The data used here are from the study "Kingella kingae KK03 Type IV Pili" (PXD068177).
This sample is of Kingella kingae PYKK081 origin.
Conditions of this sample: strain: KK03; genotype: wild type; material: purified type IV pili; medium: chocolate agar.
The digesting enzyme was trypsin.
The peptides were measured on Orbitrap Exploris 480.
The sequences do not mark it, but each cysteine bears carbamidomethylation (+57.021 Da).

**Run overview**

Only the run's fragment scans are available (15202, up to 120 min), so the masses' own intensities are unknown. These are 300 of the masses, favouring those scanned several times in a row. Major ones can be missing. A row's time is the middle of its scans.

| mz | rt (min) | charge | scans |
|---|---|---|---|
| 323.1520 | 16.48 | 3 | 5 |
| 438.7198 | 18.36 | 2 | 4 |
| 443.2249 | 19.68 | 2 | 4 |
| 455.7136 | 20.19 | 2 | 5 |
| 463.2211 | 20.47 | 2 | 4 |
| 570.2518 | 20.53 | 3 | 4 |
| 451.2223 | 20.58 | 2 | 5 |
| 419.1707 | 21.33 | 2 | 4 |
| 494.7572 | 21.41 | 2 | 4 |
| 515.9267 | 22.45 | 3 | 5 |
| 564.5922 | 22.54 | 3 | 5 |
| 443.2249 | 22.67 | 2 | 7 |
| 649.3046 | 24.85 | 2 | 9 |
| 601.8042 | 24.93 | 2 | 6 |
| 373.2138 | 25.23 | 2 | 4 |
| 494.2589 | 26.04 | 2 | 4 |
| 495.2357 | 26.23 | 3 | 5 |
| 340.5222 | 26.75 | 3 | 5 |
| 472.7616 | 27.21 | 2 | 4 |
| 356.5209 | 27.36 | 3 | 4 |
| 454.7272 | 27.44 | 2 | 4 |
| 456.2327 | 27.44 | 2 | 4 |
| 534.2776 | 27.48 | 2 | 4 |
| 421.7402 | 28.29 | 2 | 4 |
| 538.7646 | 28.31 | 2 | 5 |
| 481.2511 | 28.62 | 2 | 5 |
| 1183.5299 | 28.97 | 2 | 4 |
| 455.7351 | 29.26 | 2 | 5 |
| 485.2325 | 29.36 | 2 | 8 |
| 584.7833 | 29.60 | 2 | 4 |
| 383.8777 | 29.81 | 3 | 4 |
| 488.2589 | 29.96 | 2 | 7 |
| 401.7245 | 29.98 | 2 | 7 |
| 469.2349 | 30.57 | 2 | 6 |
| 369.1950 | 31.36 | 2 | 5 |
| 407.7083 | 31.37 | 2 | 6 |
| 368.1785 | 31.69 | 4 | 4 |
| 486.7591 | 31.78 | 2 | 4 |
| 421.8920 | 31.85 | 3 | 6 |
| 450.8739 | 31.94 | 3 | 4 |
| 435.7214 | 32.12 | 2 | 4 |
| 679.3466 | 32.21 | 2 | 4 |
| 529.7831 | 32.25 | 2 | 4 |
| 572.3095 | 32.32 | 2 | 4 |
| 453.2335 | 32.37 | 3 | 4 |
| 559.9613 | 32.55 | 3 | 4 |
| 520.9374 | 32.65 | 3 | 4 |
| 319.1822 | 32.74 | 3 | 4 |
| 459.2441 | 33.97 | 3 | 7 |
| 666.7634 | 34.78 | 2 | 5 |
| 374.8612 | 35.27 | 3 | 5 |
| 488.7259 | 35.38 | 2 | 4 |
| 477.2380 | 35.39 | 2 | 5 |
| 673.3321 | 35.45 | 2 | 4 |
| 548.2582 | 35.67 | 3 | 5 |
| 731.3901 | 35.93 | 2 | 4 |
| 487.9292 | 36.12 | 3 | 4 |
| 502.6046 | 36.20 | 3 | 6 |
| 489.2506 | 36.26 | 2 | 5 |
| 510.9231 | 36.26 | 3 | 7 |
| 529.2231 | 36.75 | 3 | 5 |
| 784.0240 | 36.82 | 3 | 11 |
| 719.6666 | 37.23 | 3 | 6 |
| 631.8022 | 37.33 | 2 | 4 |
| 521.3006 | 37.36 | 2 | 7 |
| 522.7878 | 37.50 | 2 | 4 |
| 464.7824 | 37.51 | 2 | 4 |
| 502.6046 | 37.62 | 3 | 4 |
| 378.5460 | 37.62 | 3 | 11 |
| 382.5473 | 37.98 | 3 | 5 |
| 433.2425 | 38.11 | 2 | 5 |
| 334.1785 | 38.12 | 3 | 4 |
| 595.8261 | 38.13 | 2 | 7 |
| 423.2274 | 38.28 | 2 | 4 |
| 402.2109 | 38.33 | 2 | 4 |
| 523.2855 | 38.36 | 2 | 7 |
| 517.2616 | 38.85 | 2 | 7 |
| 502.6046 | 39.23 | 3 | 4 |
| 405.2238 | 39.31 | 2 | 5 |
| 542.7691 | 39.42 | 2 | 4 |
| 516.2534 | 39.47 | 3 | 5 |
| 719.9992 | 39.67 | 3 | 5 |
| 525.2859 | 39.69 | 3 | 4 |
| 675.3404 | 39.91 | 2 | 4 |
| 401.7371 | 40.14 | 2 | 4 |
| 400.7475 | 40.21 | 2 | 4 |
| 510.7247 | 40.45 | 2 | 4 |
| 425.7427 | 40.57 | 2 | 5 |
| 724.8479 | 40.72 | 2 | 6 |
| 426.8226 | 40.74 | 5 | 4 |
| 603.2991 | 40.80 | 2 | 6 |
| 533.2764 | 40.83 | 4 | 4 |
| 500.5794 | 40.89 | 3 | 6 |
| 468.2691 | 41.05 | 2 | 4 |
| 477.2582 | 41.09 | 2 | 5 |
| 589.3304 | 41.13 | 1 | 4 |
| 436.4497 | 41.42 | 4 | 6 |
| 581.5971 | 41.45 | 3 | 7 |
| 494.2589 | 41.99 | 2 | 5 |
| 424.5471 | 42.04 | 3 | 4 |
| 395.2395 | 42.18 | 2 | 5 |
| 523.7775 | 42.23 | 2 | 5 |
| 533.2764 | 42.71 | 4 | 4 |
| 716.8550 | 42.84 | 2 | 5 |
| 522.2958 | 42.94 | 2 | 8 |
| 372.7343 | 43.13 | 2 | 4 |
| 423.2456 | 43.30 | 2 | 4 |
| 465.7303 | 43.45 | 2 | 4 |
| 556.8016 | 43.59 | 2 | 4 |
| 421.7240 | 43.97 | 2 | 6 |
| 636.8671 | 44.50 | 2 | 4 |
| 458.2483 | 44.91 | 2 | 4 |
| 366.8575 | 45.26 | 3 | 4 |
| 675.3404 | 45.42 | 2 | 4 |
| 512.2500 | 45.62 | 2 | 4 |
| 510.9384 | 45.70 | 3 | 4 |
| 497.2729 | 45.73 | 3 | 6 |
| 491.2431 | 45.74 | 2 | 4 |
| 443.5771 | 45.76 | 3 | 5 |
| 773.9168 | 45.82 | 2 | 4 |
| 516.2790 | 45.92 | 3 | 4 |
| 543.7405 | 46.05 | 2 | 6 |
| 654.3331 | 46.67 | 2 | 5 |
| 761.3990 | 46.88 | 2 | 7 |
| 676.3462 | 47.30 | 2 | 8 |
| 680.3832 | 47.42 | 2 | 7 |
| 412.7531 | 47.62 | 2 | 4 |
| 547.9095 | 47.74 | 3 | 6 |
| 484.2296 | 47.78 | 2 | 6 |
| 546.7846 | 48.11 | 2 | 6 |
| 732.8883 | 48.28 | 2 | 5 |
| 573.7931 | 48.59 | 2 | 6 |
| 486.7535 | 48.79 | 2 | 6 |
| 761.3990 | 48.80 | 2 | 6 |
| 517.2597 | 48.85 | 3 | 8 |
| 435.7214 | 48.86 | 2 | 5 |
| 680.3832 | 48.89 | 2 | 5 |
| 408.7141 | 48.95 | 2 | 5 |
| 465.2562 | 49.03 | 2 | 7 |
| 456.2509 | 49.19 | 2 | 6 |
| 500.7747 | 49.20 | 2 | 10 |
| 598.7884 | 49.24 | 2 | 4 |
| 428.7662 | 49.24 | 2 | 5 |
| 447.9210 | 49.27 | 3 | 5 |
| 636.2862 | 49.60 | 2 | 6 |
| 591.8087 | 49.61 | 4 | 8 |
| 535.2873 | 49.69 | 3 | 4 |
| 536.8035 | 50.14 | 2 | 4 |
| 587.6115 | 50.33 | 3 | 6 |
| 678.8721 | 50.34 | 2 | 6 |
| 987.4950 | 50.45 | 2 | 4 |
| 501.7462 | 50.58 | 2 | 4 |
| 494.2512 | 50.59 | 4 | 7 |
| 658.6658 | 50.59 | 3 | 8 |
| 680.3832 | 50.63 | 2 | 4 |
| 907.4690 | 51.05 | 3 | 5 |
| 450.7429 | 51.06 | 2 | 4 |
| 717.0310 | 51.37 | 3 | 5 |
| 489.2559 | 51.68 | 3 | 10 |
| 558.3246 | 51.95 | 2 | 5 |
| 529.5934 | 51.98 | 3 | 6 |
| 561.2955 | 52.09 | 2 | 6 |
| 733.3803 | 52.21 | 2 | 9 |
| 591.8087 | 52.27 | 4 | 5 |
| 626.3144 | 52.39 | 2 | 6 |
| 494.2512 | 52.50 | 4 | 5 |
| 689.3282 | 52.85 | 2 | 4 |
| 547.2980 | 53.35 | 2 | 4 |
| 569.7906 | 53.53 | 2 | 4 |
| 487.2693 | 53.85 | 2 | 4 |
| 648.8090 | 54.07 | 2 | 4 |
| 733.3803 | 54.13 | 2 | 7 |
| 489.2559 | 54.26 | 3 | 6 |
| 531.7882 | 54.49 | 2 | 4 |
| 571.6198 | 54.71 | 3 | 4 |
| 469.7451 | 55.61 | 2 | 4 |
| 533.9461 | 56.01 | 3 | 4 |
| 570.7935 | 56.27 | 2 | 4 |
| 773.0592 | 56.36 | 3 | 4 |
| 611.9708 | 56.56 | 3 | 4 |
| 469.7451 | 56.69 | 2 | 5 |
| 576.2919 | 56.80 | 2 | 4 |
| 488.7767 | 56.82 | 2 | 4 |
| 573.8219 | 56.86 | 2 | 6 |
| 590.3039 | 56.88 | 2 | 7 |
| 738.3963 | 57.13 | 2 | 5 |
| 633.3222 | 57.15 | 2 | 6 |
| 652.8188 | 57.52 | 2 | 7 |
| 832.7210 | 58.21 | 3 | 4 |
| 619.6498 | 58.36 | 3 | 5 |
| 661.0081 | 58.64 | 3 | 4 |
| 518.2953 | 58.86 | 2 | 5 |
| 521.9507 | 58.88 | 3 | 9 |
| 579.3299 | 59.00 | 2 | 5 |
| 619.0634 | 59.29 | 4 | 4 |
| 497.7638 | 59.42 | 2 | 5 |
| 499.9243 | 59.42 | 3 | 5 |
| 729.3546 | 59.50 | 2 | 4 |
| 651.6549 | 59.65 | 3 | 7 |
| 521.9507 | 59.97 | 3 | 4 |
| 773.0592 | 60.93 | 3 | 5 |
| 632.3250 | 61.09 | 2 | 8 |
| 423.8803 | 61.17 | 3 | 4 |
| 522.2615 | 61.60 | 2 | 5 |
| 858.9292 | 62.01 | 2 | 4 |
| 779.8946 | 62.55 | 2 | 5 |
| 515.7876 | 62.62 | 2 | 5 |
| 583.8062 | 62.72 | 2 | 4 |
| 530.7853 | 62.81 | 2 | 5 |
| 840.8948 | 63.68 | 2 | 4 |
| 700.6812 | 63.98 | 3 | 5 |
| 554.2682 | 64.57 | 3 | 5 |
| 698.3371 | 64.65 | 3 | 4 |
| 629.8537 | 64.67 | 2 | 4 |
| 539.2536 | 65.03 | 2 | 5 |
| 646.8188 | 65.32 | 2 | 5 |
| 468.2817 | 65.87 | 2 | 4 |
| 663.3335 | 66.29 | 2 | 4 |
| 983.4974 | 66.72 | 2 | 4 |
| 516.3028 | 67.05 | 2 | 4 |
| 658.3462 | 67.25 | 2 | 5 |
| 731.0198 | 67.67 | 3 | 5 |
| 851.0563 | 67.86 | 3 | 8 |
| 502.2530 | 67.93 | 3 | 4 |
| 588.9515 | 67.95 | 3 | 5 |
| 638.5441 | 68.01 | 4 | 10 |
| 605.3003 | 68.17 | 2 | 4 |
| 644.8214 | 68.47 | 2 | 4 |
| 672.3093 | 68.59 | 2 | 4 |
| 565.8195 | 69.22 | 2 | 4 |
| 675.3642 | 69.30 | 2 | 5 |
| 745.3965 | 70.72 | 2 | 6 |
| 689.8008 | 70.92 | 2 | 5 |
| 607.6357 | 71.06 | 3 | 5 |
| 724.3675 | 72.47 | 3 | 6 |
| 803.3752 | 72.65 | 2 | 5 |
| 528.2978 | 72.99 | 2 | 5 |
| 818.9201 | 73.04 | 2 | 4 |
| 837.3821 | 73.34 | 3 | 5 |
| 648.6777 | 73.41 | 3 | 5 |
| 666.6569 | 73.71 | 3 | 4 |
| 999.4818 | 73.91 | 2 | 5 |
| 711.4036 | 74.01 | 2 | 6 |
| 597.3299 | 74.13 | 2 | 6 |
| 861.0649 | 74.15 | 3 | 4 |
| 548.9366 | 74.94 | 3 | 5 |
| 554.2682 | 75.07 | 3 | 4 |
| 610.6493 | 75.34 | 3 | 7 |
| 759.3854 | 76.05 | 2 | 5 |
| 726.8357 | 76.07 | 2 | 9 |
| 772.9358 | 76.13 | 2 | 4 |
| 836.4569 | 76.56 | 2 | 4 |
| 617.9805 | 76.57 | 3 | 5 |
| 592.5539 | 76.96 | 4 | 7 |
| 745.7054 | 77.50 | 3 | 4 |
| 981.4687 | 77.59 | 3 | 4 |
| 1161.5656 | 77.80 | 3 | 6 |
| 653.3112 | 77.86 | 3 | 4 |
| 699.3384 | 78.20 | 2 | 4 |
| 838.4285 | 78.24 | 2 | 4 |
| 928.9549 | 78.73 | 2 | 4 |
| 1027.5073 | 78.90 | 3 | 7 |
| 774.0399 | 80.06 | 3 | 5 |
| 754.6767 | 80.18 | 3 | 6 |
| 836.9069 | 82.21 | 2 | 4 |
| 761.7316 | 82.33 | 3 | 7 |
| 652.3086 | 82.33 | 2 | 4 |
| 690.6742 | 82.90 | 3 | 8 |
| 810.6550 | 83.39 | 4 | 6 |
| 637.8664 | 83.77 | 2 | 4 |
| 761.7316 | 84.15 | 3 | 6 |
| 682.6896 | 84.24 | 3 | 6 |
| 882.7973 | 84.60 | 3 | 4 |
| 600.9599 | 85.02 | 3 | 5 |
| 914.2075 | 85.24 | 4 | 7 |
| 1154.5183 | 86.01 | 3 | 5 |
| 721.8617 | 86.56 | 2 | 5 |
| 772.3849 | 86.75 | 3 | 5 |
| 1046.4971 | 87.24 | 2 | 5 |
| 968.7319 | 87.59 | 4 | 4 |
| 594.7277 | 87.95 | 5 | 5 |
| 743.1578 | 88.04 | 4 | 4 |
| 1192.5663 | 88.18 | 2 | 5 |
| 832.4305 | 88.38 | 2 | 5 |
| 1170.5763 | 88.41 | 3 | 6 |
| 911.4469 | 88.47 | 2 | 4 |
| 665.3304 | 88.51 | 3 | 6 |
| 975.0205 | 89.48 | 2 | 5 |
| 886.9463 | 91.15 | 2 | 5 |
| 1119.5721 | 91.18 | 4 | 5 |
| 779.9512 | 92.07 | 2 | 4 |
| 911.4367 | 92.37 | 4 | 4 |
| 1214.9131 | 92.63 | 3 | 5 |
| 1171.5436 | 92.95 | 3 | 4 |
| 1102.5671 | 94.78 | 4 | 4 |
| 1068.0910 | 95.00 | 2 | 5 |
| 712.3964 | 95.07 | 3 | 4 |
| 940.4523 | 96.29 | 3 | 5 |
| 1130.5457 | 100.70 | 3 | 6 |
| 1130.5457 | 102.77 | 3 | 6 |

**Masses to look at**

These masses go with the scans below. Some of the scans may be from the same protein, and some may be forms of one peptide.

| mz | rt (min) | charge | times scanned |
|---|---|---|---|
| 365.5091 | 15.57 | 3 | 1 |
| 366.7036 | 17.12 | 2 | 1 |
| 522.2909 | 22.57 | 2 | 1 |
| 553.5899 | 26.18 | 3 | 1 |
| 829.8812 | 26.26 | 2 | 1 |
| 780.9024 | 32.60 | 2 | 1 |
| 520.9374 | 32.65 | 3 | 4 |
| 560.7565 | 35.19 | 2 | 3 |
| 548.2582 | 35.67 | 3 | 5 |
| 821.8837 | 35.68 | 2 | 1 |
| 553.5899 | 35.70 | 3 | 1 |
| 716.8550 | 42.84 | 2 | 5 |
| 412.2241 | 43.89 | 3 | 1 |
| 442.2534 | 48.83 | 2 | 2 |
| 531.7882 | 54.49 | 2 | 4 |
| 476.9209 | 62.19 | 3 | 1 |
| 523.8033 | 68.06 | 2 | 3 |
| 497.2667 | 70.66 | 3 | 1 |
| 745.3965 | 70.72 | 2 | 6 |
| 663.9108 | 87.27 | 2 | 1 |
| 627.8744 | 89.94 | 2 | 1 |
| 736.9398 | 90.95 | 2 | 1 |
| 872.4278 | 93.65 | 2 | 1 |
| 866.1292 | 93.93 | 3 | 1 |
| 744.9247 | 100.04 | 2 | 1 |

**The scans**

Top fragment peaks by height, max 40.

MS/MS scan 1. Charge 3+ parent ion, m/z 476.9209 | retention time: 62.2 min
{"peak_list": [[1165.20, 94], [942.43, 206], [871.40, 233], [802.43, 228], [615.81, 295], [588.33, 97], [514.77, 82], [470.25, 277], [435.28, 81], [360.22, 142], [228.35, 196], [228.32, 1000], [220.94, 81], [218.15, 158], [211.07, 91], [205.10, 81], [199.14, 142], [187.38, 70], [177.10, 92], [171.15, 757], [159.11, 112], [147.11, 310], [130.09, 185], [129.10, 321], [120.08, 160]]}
Explained peaks: 171.15 = a2 | 129.10 = y1-H2O | 147.11 = y1 | 615.81 = y12++ | 470.25 = y9++ | 802.43 = y8 | 130.09 = y1-NH3 | 120.08 = immonium F | 218.15 = y2 | 360.22 = y4 | 199.14 = b2 | 588.33 = y6
Peptide call: VVGFSHDVLDAAAK
Est. probability: 0.99

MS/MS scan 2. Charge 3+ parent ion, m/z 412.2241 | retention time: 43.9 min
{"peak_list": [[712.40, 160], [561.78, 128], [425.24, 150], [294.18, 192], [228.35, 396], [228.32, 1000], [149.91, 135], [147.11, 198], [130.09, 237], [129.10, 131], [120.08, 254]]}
Explained peaks: 120.08 = immonium F | 130.09 = y1-NH3 | 147.11 = y1 | 294.18 = y2 | 712.40 = y6 | 425.24 = y7++ | 129.10 = y1-H2O
Peptide call: LSGQHAAYIFK
Est. probability: 0.90

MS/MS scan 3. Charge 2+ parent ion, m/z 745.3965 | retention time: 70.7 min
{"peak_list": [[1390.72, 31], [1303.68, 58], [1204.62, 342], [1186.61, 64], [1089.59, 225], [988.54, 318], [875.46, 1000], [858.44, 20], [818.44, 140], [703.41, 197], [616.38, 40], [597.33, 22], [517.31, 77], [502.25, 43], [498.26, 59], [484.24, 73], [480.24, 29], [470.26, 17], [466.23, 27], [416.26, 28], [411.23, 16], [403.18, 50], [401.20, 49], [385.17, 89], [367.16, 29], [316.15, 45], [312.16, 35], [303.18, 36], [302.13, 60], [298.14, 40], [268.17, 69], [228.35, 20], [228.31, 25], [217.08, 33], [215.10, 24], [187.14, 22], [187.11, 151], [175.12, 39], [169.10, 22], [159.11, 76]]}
Explained peaks: 875.46 = y8 | 1204.62 = y11 | 988.54 = y9 | 1089.59 = y10 | 703.41 = y6 | 187.11 = b2 | 818.44 = y7 | 517.31 = y4 | 159.11 = a2 | 484.24 = b5-H2O | 268.17 = b3-H2O | 1186.61 = y11-H2O | 302.13 = int SVD | 1303.68 = y12 | 403.18 = int SVDT | 401.20 = b4 | 316.15 = int VDT | 502.25 = b5 | 298.14 = int VDT-H2O | 616.38 = y5 | 175.12 = y1 | 303.18 = y2 | 217.08 = int DT | 1390.72 = y13 | 416.26 = y3 | 215.10 = int VD | 597.33 = b6-H2O | 169.10 = b2-H2O | 858.44 = y8-NH3
Peptide call: VSVDTIGDSVTLQR
Est. probability: 0.99

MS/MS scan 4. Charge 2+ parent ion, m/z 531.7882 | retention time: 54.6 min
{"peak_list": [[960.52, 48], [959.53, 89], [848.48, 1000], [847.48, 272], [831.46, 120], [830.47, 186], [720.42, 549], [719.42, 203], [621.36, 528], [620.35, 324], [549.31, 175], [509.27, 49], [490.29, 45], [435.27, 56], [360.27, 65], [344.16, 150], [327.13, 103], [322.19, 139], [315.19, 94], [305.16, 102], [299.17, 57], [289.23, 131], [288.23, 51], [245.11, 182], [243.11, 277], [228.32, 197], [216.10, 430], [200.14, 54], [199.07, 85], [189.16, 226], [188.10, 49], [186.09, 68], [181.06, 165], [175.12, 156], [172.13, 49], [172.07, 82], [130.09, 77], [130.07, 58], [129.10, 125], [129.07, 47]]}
Explained peaks: 216.10 = b2 | 620.35 = y5 | 847.48 = y7 | 719.42 = y6 | 549.31 = y4 | 175.12 = y1 | 344.16 = b3 | 322.19 = y2 | 327.13 = b3-NH3 | 305.16 = y2-NH3 | 199.07 = b2-NH3 | 435.27 = y3 | 188.10 = a2
Peptide call: SQQVANIFR
Est. probability: 0.99

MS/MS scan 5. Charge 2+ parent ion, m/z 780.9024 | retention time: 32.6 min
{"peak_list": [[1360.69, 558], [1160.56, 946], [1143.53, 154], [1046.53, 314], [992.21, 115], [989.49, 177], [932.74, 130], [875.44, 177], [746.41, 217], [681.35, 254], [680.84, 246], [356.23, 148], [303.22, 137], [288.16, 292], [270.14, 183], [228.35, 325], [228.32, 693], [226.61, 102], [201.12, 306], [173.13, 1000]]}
Explained peaks: 173.13 = a2 | 1160.56 = y11 | 1360.69 = y13 | 1046.53 = y10 | 201.12 = b2 | 288.16 = b3 | 680.84 = y13++ | 746.41 = y7 | 270.14 = b3-H2O | 989.49 = y9 | 1143.53 = y11-NH3 | 303.22 = y2
Peptide call: TVSINGNESDAAVRK
Est. probability: 0.99

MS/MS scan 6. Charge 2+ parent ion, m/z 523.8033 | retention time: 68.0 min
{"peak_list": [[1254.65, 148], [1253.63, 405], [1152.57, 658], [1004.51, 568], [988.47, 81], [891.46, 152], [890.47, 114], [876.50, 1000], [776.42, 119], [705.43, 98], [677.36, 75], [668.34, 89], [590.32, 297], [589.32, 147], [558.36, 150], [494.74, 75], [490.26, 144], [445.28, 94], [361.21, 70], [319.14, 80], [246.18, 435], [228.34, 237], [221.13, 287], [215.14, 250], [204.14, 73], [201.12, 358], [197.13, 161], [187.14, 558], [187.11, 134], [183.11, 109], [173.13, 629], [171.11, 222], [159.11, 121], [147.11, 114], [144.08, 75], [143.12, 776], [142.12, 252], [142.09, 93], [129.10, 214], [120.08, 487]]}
Explained peaks: 876.50 = y8 | 143.12 = a2 | 120.08 = immonium F | 171.11 = b2 | 129.10 = y1-H2O | 558.36 = y5 | 147.11 = y1 | 705.43 = y6 | 445.28 = y4 | 319.14 = int GNF
Peptide call: AVGNFIQGLK
Est. probability: 0.98

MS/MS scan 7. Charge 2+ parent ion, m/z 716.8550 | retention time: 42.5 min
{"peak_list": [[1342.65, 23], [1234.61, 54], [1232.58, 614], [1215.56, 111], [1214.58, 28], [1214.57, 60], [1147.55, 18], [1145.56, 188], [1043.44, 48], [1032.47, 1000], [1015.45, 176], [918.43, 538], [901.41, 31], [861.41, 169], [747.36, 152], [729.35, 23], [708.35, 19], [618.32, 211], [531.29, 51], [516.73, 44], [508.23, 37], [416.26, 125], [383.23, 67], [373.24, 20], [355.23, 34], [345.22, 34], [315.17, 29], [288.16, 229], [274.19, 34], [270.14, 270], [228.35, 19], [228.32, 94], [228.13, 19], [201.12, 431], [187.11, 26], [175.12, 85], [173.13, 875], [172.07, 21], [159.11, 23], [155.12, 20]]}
Compared with scan 5, this peptide measures about 128.09 Da lighter. Shared peaks include scan 5's b2 and b3. Moved by the same mass: scan 5's y2 to 175.12 (y1 here), y7 to 618.32 (y6 here), y9 to 861.41 (y8 here), y10 to 918.43 (y9 here), y11 to 1032.47 (y10 here).
Explained peaks: 1032.47 = y10 | 173.13 = a2 | 1232.58 = y12 | 918.43 = y9 | 201.12 = b2 | 270.14 = b3-H2O | 288.16 = b3 | 618.32 = y6 | 1145.56 = y11 | 1015.45 = y10-NH3 | 861.41 = y8 | 747.36 = y7 | 416.26 = y4 | 1215.56 = y12-NH3 | 175.12 = y1 | 383.23 = b4-H2O | 531.29 = y5 | 516.73 = y10++ | 508.23 = y10-NH3++ | 274.19 = y2 | 345.22 = y3 | 901.41 = y9-NH3 | 315.17 = int SIN | 1214.58 = y12-H2O | 187.11 = int VS | 729.35 = y7-H2O | 159.11 = int VS-CO | 172.07 = int NG | 228.13 = int IN
Peptide call: TVSINGNESDAAVR
Est. probability: 0.99

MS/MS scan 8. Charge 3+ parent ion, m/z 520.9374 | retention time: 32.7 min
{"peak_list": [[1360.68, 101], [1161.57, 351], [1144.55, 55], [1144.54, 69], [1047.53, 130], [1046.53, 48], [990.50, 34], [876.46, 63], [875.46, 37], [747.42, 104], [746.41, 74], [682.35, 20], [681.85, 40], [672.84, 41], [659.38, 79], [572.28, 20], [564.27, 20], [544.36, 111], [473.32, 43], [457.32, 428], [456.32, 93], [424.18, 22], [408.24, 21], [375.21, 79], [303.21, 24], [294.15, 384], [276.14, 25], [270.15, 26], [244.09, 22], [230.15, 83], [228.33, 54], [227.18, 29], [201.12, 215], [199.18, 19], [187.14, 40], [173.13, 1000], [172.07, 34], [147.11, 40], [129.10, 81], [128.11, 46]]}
Same neutral mass as scan 5, at another charge and at about the same time. The peaks in common include scan 5's b2, y2, y7, y10 and y13.
Explained peaks: 173.13 = a2 | 201.12 = b2 | 544.36 = y5 | 1360.68 = y13 | 129.10 = y1-H2O | 659.38 = y6 | 746.41 = y7 | 1046.53 = y10 | 473.32 = y4 | 147.11 = y1 | 875.46 = y8 | 172.07 = int NG | 270.15 = b3-H2O | 303.21 = y2 | 244.09 = int NE
Peptide call: TVSINGNESDAAVRK
Est. probability: 0.99

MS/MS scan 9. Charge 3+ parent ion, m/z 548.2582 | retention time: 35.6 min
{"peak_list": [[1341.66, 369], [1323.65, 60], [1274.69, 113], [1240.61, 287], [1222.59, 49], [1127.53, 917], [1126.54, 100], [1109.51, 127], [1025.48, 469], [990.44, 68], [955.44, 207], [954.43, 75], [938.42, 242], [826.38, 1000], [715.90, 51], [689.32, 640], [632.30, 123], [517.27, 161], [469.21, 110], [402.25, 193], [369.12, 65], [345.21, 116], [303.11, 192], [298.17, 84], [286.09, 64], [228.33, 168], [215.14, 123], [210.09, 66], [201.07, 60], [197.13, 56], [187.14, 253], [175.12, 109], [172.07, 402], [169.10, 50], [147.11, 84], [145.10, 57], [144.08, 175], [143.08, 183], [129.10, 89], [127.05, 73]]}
Explained peaks: 826.38 = y7 | 689.32 = b7 | 1025.48 = y9 | 172.07 = b2 | 187.14 = int TI-CO | 402.25 = y3 | 303.11 = b3 | 144.08 = a2 | 517.27 = y4 | 1109.51 = y10-NH3 | 632.30 = y5 | 215.14 = int TI | 469.21 = b9-NH3++ | 175.12 = y1 | 286.09 = b3-NH3 | 197.13 = int TI-H2O | 1222.59 = y11-NH3
Peptide call: NGMTITAQHGDDQVR
Est. probability: 0.99

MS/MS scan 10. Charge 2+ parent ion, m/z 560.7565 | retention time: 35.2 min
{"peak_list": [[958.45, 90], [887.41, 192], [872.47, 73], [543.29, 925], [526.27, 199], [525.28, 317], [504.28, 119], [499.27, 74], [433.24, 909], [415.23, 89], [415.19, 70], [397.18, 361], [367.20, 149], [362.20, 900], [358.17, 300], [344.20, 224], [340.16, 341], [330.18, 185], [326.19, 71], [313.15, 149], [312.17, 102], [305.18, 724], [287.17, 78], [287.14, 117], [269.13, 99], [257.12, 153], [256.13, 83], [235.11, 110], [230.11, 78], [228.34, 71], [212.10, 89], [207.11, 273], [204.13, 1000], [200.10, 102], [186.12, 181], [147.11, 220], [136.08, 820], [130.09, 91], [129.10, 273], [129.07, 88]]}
Explained peaks: 204.13 = y2 | 136.08 = immonium Y | 207.11 = a2 | 129.10 = y1-H2O | 147.11 = y1 | 186.12 = y2-H2O | 367.20 = y3 | 235.11 = b2 | 130.09 = y1-NH3
Peptide call: YASNNGFYGK
Est. probability: 0.65

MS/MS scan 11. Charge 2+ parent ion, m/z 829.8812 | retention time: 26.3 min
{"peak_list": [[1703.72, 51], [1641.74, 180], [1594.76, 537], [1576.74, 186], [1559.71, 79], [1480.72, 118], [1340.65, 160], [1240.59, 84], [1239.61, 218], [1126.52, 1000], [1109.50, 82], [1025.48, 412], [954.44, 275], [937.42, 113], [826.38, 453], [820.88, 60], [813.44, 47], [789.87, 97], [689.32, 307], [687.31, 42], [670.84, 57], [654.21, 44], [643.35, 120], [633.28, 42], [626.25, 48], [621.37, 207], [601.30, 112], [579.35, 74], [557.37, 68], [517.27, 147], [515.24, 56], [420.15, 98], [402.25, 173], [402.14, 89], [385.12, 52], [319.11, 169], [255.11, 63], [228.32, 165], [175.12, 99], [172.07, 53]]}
Relative to scan 9, this peptide measures about 16.00 Da heavier. The peaks in common include that scan's b2, y1, y3, y4, y7 and y9. Shifted by that mass: that scan's b3 to 319.11.
Explained peaks: 1126.52 = y10 | 826.38 = y7 | 1025.48 = y9 | 689.32 = y6 | 954.44 = y8 | 1239.61 = y11 | 402.25 = y3 | 319.11 = b3 | 1340.65 = y12 | 517.27 = y4 | 1480.72 = y14-CH4SO | 937.42 = y8-NH3 | 175.12 = y1 | 420.15 = b4 | 402.14 = b4-H2O | 1109.50 = y10-NH3 | 255.11 = b3-CH4SO | 820.88 = prec-H2O++ | 670.84 = y12++ | 172.07 = b2 | 687.31 = b7-H2O
Peptide call: NGM[+15.9949]TITAQHGDDQVR
Est. probability: 0.99

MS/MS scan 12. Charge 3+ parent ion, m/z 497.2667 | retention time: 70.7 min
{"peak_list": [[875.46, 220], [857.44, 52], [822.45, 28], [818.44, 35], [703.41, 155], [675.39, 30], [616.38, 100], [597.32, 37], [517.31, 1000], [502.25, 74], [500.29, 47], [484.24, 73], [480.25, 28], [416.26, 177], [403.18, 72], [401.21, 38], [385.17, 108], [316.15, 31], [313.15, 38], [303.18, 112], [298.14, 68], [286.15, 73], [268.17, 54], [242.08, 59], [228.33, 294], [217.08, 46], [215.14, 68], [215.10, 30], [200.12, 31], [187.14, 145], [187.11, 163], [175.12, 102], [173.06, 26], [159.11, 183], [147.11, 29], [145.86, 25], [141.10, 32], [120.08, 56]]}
Same neutral mass as scan 3, in a different charge state and at about the same time. Shared peaks include scan 3's y1, y2, y3, y4, y5, y6, y7 and y8.
Explained peaks: 517.31 = y4 | 875.46 = y8 | 159.11 = a2 | 416.26 = y3 | 187.11 = b2 | 703.41 = y6 | 187.14 = int TI-CO | 303.18 = y2 | 175.12 = y1 | 616.38 = y5 | 502.25 = b5 | 484.24 = b5-H2O | 286.15 = y2-NH3 | 403.18 = int SVDT | 298.14 = int VDT-H2O | 215.14 = int TI | 268.17 = b3-H2O | 500.29 = y4-NH3 | 217.08 = int DT | 401.21 = b4 | 597.32 = b6-H2O | 818.44 = y7 | 316.15 = int VDT | 200.12 = y3-NH3++ | 215.10 = int VD | 173.06 = int GD
Peptide call: VSVDTIGDSVTLQR
Est. probability: 0.99

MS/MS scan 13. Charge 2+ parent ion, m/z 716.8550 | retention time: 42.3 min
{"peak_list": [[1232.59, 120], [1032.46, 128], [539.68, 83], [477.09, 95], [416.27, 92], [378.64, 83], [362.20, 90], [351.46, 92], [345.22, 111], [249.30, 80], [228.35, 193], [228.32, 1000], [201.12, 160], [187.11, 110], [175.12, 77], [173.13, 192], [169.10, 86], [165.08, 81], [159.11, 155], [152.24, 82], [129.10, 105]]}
The same precursor as scan 7 and at about the same time. The peaks in common include scan 7's b2, y1, y4, y10 and y12.
Explained peaks: 173.13 = a2 | 201.12 = b2 | 1032.46 = y10 | 1232.59 = y12 | 416.27 = y4 | 175.12 = y1
Peptide call: TVSINGNESDAAVR
Est. probability: 0.90

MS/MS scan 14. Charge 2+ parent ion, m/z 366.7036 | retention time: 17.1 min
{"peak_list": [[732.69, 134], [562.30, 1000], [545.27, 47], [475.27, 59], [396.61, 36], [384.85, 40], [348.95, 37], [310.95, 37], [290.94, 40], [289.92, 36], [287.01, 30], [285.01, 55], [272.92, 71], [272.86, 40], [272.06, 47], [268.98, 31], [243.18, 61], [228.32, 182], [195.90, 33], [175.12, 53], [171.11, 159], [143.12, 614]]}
Explained peaks: 562.30 = y6 | 143.12 = a2 | 171.11 = b2 | 475.27 = y5 | 175.12 = y1 | 545.27 = y6-NH3
Peptide call: AVSGSGVR
Est. probability: 0.90

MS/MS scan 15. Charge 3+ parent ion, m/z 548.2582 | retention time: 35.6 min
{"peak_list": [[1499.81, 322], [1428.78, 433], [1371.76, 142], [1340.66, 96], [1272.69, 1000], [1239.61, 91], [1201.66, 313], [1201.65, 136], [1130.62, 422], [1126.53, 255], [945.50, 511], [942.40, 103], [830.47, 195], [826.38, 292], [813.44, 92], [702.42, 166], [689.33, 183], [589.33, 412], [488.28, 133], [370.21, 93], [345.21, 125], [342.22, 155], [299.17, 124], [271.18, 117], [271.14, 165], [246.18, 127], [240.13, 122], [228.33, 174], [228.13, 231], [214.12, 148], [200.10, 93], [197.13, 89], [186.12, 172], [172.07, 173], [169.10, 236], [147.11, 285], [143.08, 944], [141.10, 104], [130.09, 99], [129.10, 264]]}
Same precursor as scan 9 and at about the same time. Recurring here: scan 9's b2, b7 and y7.
Explained peaks: 826.38 = y7 | 1126.53 = y10 | 689.33 = b7 | 172.07 = b2 | 1340.66 = y12 | 1239.61 = y11
Peptide call: NGMTITAQHGDDQVR
Est. probability: 0.90

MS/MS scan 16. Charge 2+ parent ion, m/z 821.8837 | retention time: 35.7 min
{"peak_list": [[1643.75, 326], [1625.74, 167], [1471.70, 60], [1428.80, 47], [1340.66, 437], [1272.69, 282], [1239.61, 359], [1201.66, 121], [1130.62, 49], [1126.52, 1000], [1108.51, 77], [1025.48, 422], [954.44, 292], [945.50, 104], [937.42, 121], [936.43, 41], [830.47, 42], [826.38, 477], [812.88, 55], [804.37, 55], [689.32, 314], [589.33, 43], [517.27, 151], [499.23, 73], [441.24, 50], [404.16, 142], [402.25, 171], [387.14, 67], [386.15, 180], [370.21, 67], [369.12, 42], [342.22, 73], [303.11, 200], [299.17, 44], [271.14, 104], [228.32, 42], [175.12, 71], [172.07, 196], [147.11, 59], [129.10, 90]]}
Same neutral mass as scan 9, in a different charge state and at about the same time. The peaks in common include scan 9's b2, b3, b7, y1, y3, y4, y7 and y9.
Explained peaks: 1126.52 = y10 | 826.38 = y7 | 1340.66 = y12 | 1025.48 = y9 | 1239.61 = y11 | 689.32 = b7 | 954.44 = b9 | 303.11 = b3 | 172.07 = b2 | 386.15 = b4-H2O | 402.25 = y3 | 517.27 = y4 | 404.16 = b4 | 937.42 = b9-NH3 | 499.23 = b5-H2O | 175.12 = y1 | 387.14 = b4-NH3 | 1471.70 = y13 | 812.88 = prec-H2O++ | 936.43 = b9-H2O
Peptide call: NGMTITAQHGDDQVR
Est. probability: 0.99

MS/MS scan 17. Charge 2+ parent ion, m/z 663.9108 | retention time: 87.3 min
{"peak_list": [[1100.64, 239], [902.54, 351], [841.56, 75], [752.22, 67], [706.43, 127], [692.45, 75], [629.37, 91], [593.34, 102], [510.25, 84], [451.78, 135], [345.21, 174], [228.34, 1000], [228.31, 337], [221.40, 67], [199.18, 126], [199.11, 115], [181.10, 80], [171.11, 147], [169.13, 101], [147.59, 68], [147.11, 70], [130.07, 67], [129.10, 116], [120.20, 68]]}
Explained peaks: 902.54 = y8 | 1100.64 = y10 | 451.78 = y8++ | 706.43 = y6 | 199.18 = a2 | 593.34 = y5
Peptide call: LLPTPVLAYAIR
Est. probability: 0.90

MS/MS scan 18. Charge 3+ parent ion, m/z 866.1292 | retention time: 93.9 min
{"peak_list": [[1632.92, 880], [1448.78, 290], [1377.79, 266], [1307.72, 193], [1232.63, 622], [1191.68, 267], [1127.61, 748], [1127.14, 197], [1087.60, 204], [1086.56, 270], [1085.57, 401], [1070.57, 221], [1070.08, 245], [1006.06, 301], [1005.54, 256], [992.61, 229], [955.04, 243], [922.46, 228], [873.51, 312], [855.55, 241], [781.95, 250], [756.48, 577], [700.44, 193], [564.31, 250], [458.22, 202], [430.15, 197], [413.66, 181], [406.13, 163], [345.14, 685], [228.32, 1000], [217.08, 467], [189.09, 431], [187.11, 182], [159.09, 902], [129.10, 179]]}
Explained peaks: 1632.92 = y16 | 345.14 = b3 | 756.48 = y7 | 217.08 = b2 | 189.09 = a2 | 873.51 = y17++ | 1448.78 = y14 | 1191.68 = y11 | 1005.54 = y19++ | 1070.08 = y20++ | 955.04 = y18++ | 855.55 = y8 | 992.61 = y9 | 458.22 = b4
Peptide call: SEQLETYIALAADAQHVGGLLLQR
Est. probability: 0.99

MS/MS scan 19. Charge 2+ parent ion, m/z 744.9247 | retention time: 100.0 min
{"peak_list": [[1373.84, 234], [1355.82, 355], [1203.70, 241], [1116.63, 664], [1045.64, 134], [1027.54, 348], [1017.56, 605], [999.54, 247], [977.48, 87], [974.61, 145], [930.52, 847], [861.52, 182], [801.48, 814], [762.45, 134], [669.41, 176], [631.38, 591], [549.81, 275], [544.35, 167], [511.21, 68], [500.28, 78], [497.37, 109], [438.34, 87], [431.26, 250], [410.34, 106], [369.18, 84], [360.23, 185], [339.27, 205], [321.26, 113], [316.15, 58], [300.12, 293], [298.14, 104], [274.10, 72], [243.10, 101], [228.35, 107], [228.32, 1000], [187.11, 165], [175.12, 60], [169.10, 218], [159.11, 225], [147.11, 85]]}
Explained peaks: 1355.82 = y13-H2O | 431.26 = y7++ | 1203.70 = y11 | 1373.84 = y13 | 861.52 = y7 | 974.61 = y8 | 762.45 = y6 | 1045.64 = y9 | 175.12 = y1
Peptide call: DGISAAIVFLDLVR
Est. probability: 0.90

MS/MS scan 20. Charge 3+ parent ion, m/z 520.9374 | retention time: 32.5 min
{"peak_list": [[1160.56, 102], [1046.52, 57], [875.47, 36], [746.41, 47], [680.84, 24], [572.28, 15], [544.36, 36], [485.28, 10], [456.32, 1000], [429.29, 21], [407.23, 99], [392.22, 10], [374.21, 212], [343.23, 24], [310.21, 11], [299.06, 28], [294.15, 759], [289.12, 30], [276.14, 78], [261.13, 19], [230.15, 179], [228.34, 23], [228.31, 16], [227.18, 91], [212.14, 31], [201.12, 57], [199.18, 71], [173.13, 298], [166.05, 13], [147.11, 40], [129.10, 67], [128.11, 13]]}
The same precursor as scan 8 and at about the same time. Recurring here: that scan's b2, y1, y5, y7, y8 and y10.
Explained peaks: 173.13 = a2 | 1160.56 = y11 | 129.10 = y1-H2O | 201.12 = b2 | 1046.52 = y10 | 746.41 = y7 | 147.11 = y1 | 875.47 = y8 | 544.36 = y5 | 680.84 = y13++ | 572.28 = y11-NH3++
Peptide call: TVSINGNESDAAVRK
Est. probability: 0.99

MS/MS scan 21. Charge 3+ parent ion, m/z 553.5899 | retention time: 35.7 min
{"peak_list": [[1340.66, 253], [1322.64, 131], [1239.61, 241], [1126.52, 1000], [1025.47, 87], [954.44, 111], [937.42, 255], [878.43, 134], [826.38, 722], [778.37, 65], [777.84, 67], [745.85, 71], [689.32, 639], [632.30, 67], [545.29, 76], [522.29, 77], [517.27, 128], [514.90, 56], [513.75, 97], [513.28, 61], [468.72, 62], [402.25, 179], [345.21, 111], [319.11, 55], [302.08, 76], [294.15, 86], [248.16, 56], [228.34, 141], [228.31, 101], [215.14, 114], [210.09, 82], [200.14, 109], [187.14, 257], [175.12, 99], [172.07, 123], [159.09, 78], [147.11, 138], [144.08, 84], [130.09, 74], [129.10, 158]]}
The same neutral mass as scan 11, at another charge, but 9 min later. Shared peaks include that scan's y4, y6, y7, y8, y9, y10, y11 and y12.
Explained peaks: 1126.52 = y10 | 826.38 = y7 | 689.32 = y6 | 187.14 = int TI-CO | 937.42 = y8-NH3 | 1340.66 = y12 | 1239.61 = y11 | 402.25 = y3 | 1322.64 = y12-H2O | 517.27 = y4 | 172.07 = b2 | 215.14 = int TI | 954.44 = y8 | 175.12 = y1 | 1025.47 = y9 | 144.08 = a2 | 302.08 = b3-NH3 | 632.30 = y5 | 468.72 = y8-H2O++ | 319.11 = b3
Peptide call: NGM[+15.9949]TITAQHGDDQVR
Est. probability: 0.99

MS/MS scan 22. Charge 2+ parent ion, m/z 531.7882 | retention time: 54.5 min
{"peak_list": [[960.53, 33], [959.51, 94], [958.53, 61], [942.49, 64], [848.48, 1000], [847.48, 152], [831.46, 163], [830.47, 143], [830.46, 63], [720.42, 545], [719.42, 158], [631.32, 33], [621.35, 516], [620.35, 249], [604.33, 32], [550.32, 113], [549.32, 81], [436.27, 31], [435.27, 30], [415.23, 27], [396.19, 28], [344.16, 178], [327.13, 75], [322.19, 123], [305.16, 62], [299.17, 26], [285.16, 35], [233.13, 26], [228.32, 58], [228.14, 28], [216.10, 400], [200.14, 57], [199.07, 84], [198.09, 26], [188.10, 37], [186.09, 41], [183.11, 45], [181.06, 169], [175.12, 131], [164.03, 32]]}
The same precursor as scan 4 and at about the same time. Recurring here: that scan's b3, y1, y2, y3, y4, y5, y6 and y7.
Explained peaks: 216.10 = b2 | 620.35 = y5 | 344.16 = b3 | 719.42 = y6 | 847.48 = y7 | 175.12 = y1 | 322.19 = y2 | 199.07 = b2-NH3 | 549.32 = y4 | 327.13 = b3-NH3 | 305.16 = y2-NH3 | 188.10 = a2 | 285.16 = int VAN | 435.27 = y3 | 299.17 = int QVA | 198.09 = b2-H2O
Peptide call: SQQVANIFR
Est. probability: 0.99

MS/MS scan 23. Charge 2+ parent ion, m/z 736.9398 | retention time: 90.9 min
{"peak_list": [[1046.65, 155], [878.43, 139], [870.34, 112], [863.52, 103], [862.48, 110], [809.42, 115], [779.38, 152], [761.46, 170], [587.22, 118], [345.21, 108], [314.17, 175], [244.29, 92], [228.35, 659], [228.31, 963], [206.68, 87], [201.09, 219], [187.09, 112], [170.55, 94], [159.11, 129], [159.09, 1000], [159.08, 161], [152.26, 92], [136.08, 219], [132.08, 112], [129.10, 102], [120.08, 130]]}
Explained peaks: 201.09 = b2 | 136.08 = immonium Y | 314.17 = b3 | 761.46 = y7 | 129.10 = y1-H2O
Peptide call: AELLALTPALYIGK
Est. probability: 0.60

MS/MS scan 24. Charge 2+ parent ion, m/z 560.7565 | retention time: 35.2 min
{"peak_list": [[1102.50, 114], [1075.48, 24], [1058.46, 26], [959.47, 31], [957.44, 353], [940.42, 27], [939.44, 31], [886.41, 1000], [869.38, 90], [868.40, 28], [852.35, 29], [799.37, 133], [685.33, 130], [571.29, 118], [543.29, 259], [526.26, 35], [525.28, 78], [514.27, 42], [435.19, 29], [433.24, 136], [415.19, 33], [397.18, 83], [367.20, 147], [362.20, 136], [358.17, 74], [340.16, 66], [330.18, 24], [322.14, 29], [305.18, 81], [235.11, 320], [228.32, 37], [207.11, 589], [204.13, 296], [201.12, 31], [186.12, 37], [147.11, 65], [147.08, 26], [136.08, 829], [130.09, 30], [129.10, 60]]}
Explained peaks: 886.41 = y8 | 136.08 = immonium Y | 207.11 = a2 | 957.44 = y9 | 235.11 = b2 | 204.13 = y2 | 367.20 = y3 | 799.37 = y7 | 685.33 = y6 | 571.29 = y5 | 869.38 = y8-NH3 | 147.11 = y1 | 129.10 = y1-H2O | 514.27 = y4 | 186.12 = y2-H2O | 939.44 = y9-H2O | 130.09 = y1-NH3 | 435.19 = y8-NH3++ | 322.14 = b3 | 868.40 = y8-H2O | 940.42 = y9-NH3
Peptide call: YASNNGFYGK
Est. probability: 0.99

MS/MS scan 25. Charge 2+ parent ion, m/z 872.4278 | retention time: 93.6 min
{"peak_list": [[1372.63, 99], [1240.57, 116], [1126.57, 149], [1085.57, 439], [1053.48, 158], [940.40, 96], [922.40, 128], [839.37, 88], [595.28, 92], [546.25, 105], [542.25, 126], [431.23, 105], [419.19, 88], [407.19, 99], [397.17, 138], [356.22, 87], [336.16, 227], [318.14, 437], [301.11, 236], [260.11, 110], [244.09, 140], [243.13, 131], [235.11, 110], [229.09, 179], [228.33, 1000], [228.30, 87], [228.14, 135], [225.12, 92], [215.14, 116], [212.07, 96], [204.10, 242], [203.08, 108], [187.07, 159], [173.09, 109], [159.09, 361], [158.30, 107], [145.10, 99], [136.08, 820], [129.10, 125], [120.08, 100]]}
Explained peaks: none made
Peptide call: no peptide assigned

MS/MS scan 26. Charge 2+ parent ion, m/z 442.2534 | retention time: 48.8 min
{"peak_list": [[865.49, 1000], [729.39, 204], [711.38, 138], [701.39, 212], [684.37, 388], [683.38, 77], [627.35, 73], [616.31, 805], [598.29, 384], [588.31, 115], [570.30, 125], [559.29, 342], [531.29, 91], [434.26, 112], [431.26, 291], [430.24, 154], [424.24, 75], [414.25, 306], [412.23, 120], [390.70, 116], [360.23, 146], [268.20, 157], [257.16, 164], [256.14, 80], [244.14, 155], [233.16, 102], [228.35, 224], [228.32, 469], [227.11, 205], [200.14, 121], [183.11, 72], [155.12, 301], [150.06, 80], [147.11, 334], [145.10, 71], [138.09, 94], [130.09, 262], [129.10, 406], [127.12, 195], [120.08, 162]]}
Explained peaks: none made
Peptide call: no peptide assigned

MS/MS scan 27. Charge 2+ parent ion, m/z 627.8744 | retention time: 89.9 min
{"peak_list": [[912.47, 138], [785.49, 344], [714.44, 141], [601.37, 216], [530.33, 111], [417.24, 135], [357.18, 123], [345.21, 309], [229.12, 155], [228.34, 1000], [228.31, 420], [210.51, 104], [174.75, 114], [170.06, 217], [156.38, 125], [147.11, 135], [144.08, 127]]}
Explained peaks: 785.49 = y8 | 601.37 = y6 | 714.44 = y7 | 417.24 = y4 | 147.11 = y1 | 357.18 = b4 | 530.33 = y5
Peptide call: GALDLAIALAQAK
Est. probability: 0.99

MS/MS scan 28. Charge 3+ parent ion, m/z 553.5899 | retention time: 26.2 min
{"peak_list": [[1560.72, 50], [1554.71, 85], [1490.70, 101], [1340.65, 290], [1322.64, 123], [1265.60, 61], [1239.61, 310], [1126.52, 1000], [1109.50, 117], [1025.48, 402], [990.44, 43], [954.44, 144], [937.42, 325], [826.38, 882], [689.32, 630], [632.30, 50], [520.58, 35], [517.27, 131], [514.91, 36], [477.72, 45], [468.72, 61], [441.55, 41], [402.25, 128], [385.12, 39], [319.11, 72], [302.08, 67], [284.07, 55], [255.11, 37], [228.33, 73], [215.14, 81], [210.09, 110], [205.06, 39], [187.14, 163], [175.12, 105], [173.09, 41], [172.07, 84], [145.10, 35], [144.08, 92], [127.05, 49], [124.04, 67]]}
Same precursor as scan 21, but 10 min earlier. The peaks in common include scan 21's y5, y6, y7, y8, y9, y10, y11 and y12.
Explained peaks: 1126.52 = y10 | 826.38 = y7 | 689.32 = y6 | 1025.48 = y9 | 937.42 = y8-NH3 | 1239.61 = y11 | 1340.65 = y12 | 187.14 = int TI-CO | 954.44 = y8 | 517.27 = y4 | 402.25 = y3 | 1322.64 = y12-H2O | 1109.50 = y10-NH3 | 175.12 = y1 | 144.08 = a2 | 172.07 = b2 | 215.14 = int TI | 319.11 = b3 | 302.08 = b3-NH3 | 468.72 = y8-H2O++ | 632.30 = y5 | 477.72 = y8++ | 173.09 = int TA | 205.06 = int GM[+15.9949] | 255.11 = b3-CH4SO | 145.10 = int TA-CO
Peptide call: NGM[+15.9949]TITAQHGDDQVR
Est. probability: 0.99

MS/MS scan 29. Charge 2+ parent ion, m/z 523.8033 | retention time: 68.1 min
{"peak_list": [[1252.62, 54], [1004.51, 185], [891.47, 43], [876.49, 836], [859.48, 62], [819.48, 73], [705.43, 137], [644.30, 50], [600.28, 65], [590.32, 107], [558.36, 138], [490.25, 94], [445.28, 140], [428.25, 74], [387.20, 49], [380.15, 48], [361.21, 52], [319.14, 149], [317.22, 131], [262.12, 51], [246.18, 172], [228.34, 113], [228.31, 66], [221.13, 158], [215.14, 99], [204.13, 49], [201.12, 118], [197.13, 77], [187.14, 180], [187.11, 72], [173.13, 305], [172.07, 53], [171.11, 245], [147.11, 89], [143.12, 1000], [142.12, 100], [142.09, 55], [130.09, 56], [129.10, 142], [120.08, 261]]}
Same precursor as scan 6 and at about the same time. The peaks in common include scan 6's b2, y1, y4, y5, y6 and y8.
Explained peaks: 143.12 = a2 | 876.49 = y8 | 120.08 = immonium F | 171.11 = b2 | 319.14 = int GNF | 129.10 = y1-H2O | 445.28 = y4 | 558.36 = y5 | 705.43 = y6 | 317.22 = y3 | 147.11 = y1 | 428.25 = y4-NH3 | 819.48 = y7 | 859.48 = y8-NH3 | 130.09 = y1-NH3 | 172.07 = int GN | 262.12 = int NF
Peptide call: AVGNFIQGLK
Est. probability: 0.99

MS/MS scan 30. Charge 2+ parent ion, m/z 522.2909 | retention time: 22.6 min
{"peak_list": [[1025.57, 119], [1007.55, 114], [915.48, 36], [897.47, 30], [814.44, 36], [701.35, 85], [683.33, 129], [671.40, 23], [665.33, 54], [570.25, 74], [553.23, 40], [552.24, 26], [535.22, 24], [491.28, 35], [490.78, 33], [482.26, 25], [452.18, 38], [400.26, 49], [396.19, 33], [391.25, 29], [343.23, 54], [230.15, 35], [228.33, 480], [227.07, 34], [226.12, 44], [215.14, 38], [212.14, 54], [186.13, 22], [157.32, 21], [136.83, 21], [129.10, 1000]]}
Explained peaks: 129.10 = y1-H2O | 226.12 = b2-NH3 | 915.48 = y8 | 897.47 = b8
Peptide call: KNPSGARWK
Est. probability: 0.65

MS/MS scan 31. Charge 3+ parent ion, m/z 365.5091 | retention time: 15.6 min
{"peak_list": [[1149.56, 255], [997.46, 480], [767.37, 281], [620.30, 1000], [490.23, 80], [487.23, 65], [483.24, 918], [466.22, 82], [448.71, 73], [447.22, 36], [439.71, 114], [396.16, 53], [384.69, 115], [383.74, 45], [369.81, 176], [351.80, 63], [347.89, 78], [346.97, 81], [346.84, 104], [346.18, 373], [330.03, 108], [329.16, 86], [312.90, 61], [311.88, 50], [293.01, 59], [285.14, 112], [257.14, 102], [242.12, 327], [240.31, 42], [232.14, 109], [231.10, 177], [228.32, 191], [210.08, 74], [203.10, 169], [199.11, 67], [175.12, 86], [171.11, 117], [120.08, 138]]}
Explained peaks: 620.30 = y5 | 483.24 = y4 | 997.46 = y8 | 346.18 = y3 | 242.12 = y4++ | 767.37 = y6 | 231.10 = int TE | 203.10 = int TE-CO | 120.08 = immonium F | 171.11 = a2 | 439.71 = y7-H2O++ | 285.14 = int FH | 232.14 = y2 | 257.14 = int FH-CO | 175.12 = y1 | 329.16 = y3-NH3 | 466.22 = y4-NH3 | 490.23 = y8-H2O++ | 448.71 = y7++ | 199.11 = b2
Peptide call: PTEFHHNGR
Est. probability: 0.99

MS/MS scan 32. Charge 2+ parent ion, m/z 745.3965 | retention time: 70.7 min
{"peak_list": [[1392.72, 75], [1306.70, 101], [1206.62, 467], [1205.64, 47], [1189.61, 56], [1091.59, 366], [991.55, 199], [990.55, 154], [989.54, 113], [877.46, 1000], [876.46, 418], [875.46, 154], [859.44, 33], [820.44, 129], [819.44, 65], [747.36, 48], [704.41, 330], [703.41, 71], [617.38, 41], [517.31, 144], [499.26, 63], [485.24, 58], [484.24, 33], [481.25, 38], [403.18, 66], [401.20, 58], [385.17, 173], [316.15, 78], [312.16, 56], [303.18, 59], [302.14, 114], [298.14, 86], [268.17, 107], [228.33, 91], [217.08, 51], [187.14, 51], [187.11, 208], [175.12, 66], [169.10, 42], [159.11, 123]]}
Same precursor as scan 3 and at about the same time. Recurring here: scan 3's b2, b4, y1, y2, y4, y6 and y8.
Explained peaks: 187.11 = b2 | 875.46 = y8 | 517.31 = y4 | 159.11 = a2 | 268.17 = b3-H2O | 703.41 = y6 | 175.12 = y1 | 303.18 = y2 | 401.20 = b4 | 169.10 = b2-H2O | 484.24 = b5-H2O
Peptide call: VSVDTIGDSVTLQR
Est. probability: 0.99

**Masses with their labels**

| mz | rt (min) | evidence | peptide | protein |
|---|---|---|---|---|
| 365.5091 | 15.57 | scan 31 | PTEFHHNGR | Membrane-bound lysozyme-inhibitor of c-type lysozyme (A0AAX2J3X1) |
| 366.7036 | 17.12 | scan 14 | AVSGSGVR | Membrane-bound lysozyme-inhibitor of c-type lysozyme (A0AAX2J3X1) |
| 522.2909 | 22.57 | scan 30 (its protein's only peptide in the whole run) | KNPSGARWK (uncertain) | Superfamily II helicase and inactivated derivatives (A0AAX2IZT6), if the peptide is right (rests on one peptide) |
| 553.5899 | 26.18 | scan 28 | NGM[+15.9949]TITAQHGDDQVR | Membrane-bound lysozyme-inhibitor of c-type lysozyme (A0AAX2J3X1) |
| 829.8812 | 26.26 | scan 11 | NGM[+15.9949]TITAQHGDDQVR | Membrane-bound lysozyme-inhibitor of c-type lysozyme (A0AAX2J3X1) |
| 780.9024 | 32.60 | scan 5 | TVSINGNESDAAVRK | fimA |
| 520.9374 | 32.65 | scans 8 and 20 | TVSINGNESDAAVRK | fimA |
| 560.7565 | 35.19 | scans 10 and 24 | YASNNGFYGK | Membrane-bound lysozyme-inhibitor of c-type lysozyme (A0AAX2J3X1) |
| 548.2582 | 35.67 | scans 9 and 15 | NGMTITAQHGDDQVR | Membrane-bound lysozyme-inhibitor of c-type lysozyme (A0AAX2J3X1) |
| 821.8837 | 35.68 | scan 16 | NGMTITAQHGDDQVR | Membrane-bound lysozyme-inhibitor of c-type lysozyme (A0AAX2J3X1) |
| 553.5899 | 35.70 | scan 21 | NGM[+15.9949]TITAQHGDDQVR | Membrane-bound lysozyme-inhibitor of c-type lysozyme (A0AAX2J3X1) |
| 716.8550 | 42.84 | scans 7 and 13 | TVSINGNESDAAVR | fimA |
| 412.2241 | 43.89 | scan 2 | LSGQHAAYIFK | cc4 |
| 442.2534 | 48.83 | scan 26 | unlabelled | - |
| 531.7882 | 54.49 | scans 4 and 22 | SQQVANIFR | fimA |
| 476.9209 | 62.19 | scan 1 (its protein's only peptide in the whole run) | VVGFSHDVLDAAAK | glnH (rests on one peptide) |
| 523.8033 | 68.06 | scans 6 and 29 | AVGNFIQGLK | cc4 |
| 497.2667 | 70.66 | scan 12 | VSVDTIGDSVTLQR | Membrane-bound lysozyme-inhibitor of c-type lysozyme (A0AAX2J3X1) |
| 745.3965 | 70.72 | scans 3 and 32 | VSVDTIGDSVTLQR | Membrane-bound lysozyme-inhibitor of c-type lysozyme (A0AAX2J3X1) |
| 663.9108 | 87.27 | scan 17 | LLPTPVLAYAIR | Probable phosphomannomutase (A0AAX2J579) |
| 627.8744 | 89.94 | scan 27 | GALDLAIALAQAK | Probable phosphomannomutase (A0AAX2J579) |
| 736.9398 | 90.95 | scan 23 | AELLALTPALYIGK (uncertain) | purB, if the peptide is right |
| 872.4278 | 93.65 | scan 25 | unlabelled | - |
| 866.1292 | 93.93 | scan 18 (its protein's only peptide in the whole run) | SEQLETYIALAADAQHVGGLLLQR | hslO (rests on one peptide) |
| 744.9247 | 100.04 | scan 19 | DGISAAIVFLDLVR | Probable phosphomannomutase (A0AAX2J579) |

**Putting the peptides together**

- Scans 2, 6 and 29: 2 peptides of Cytochrome c4 (cc4, A0AAX2J4C2). These scans cover residues 53-63 and 200-209 of its 209 residues.
- Scans 3, 9, 11, 12, 14, 15, 16, 21, 24, 28, 31 and 32: 5 peptides of Membrane-bound lysozyme-inhibitor of c-type lysozyme (NCTC10529_00457, A0AAX2J3X1). These scans cover residues 59-114 of its 136 residues. Scan 10 may belong here too.
- Scans 4, 5, 7, 8, 13, 20 and 22: 3 peptides of Type II secretion system protein H (fimA, A0AAX2J444). These scans cover residues 46-54 and 115-129 of its 167 residues.
- Scans 17, 19 and 27: 3 peptides of Probable phosphomannomutase (NCTC10529_00905, A0AAX2J579). These scans cover residues 127-138, 280-292 and 403-416 of its 550 residues.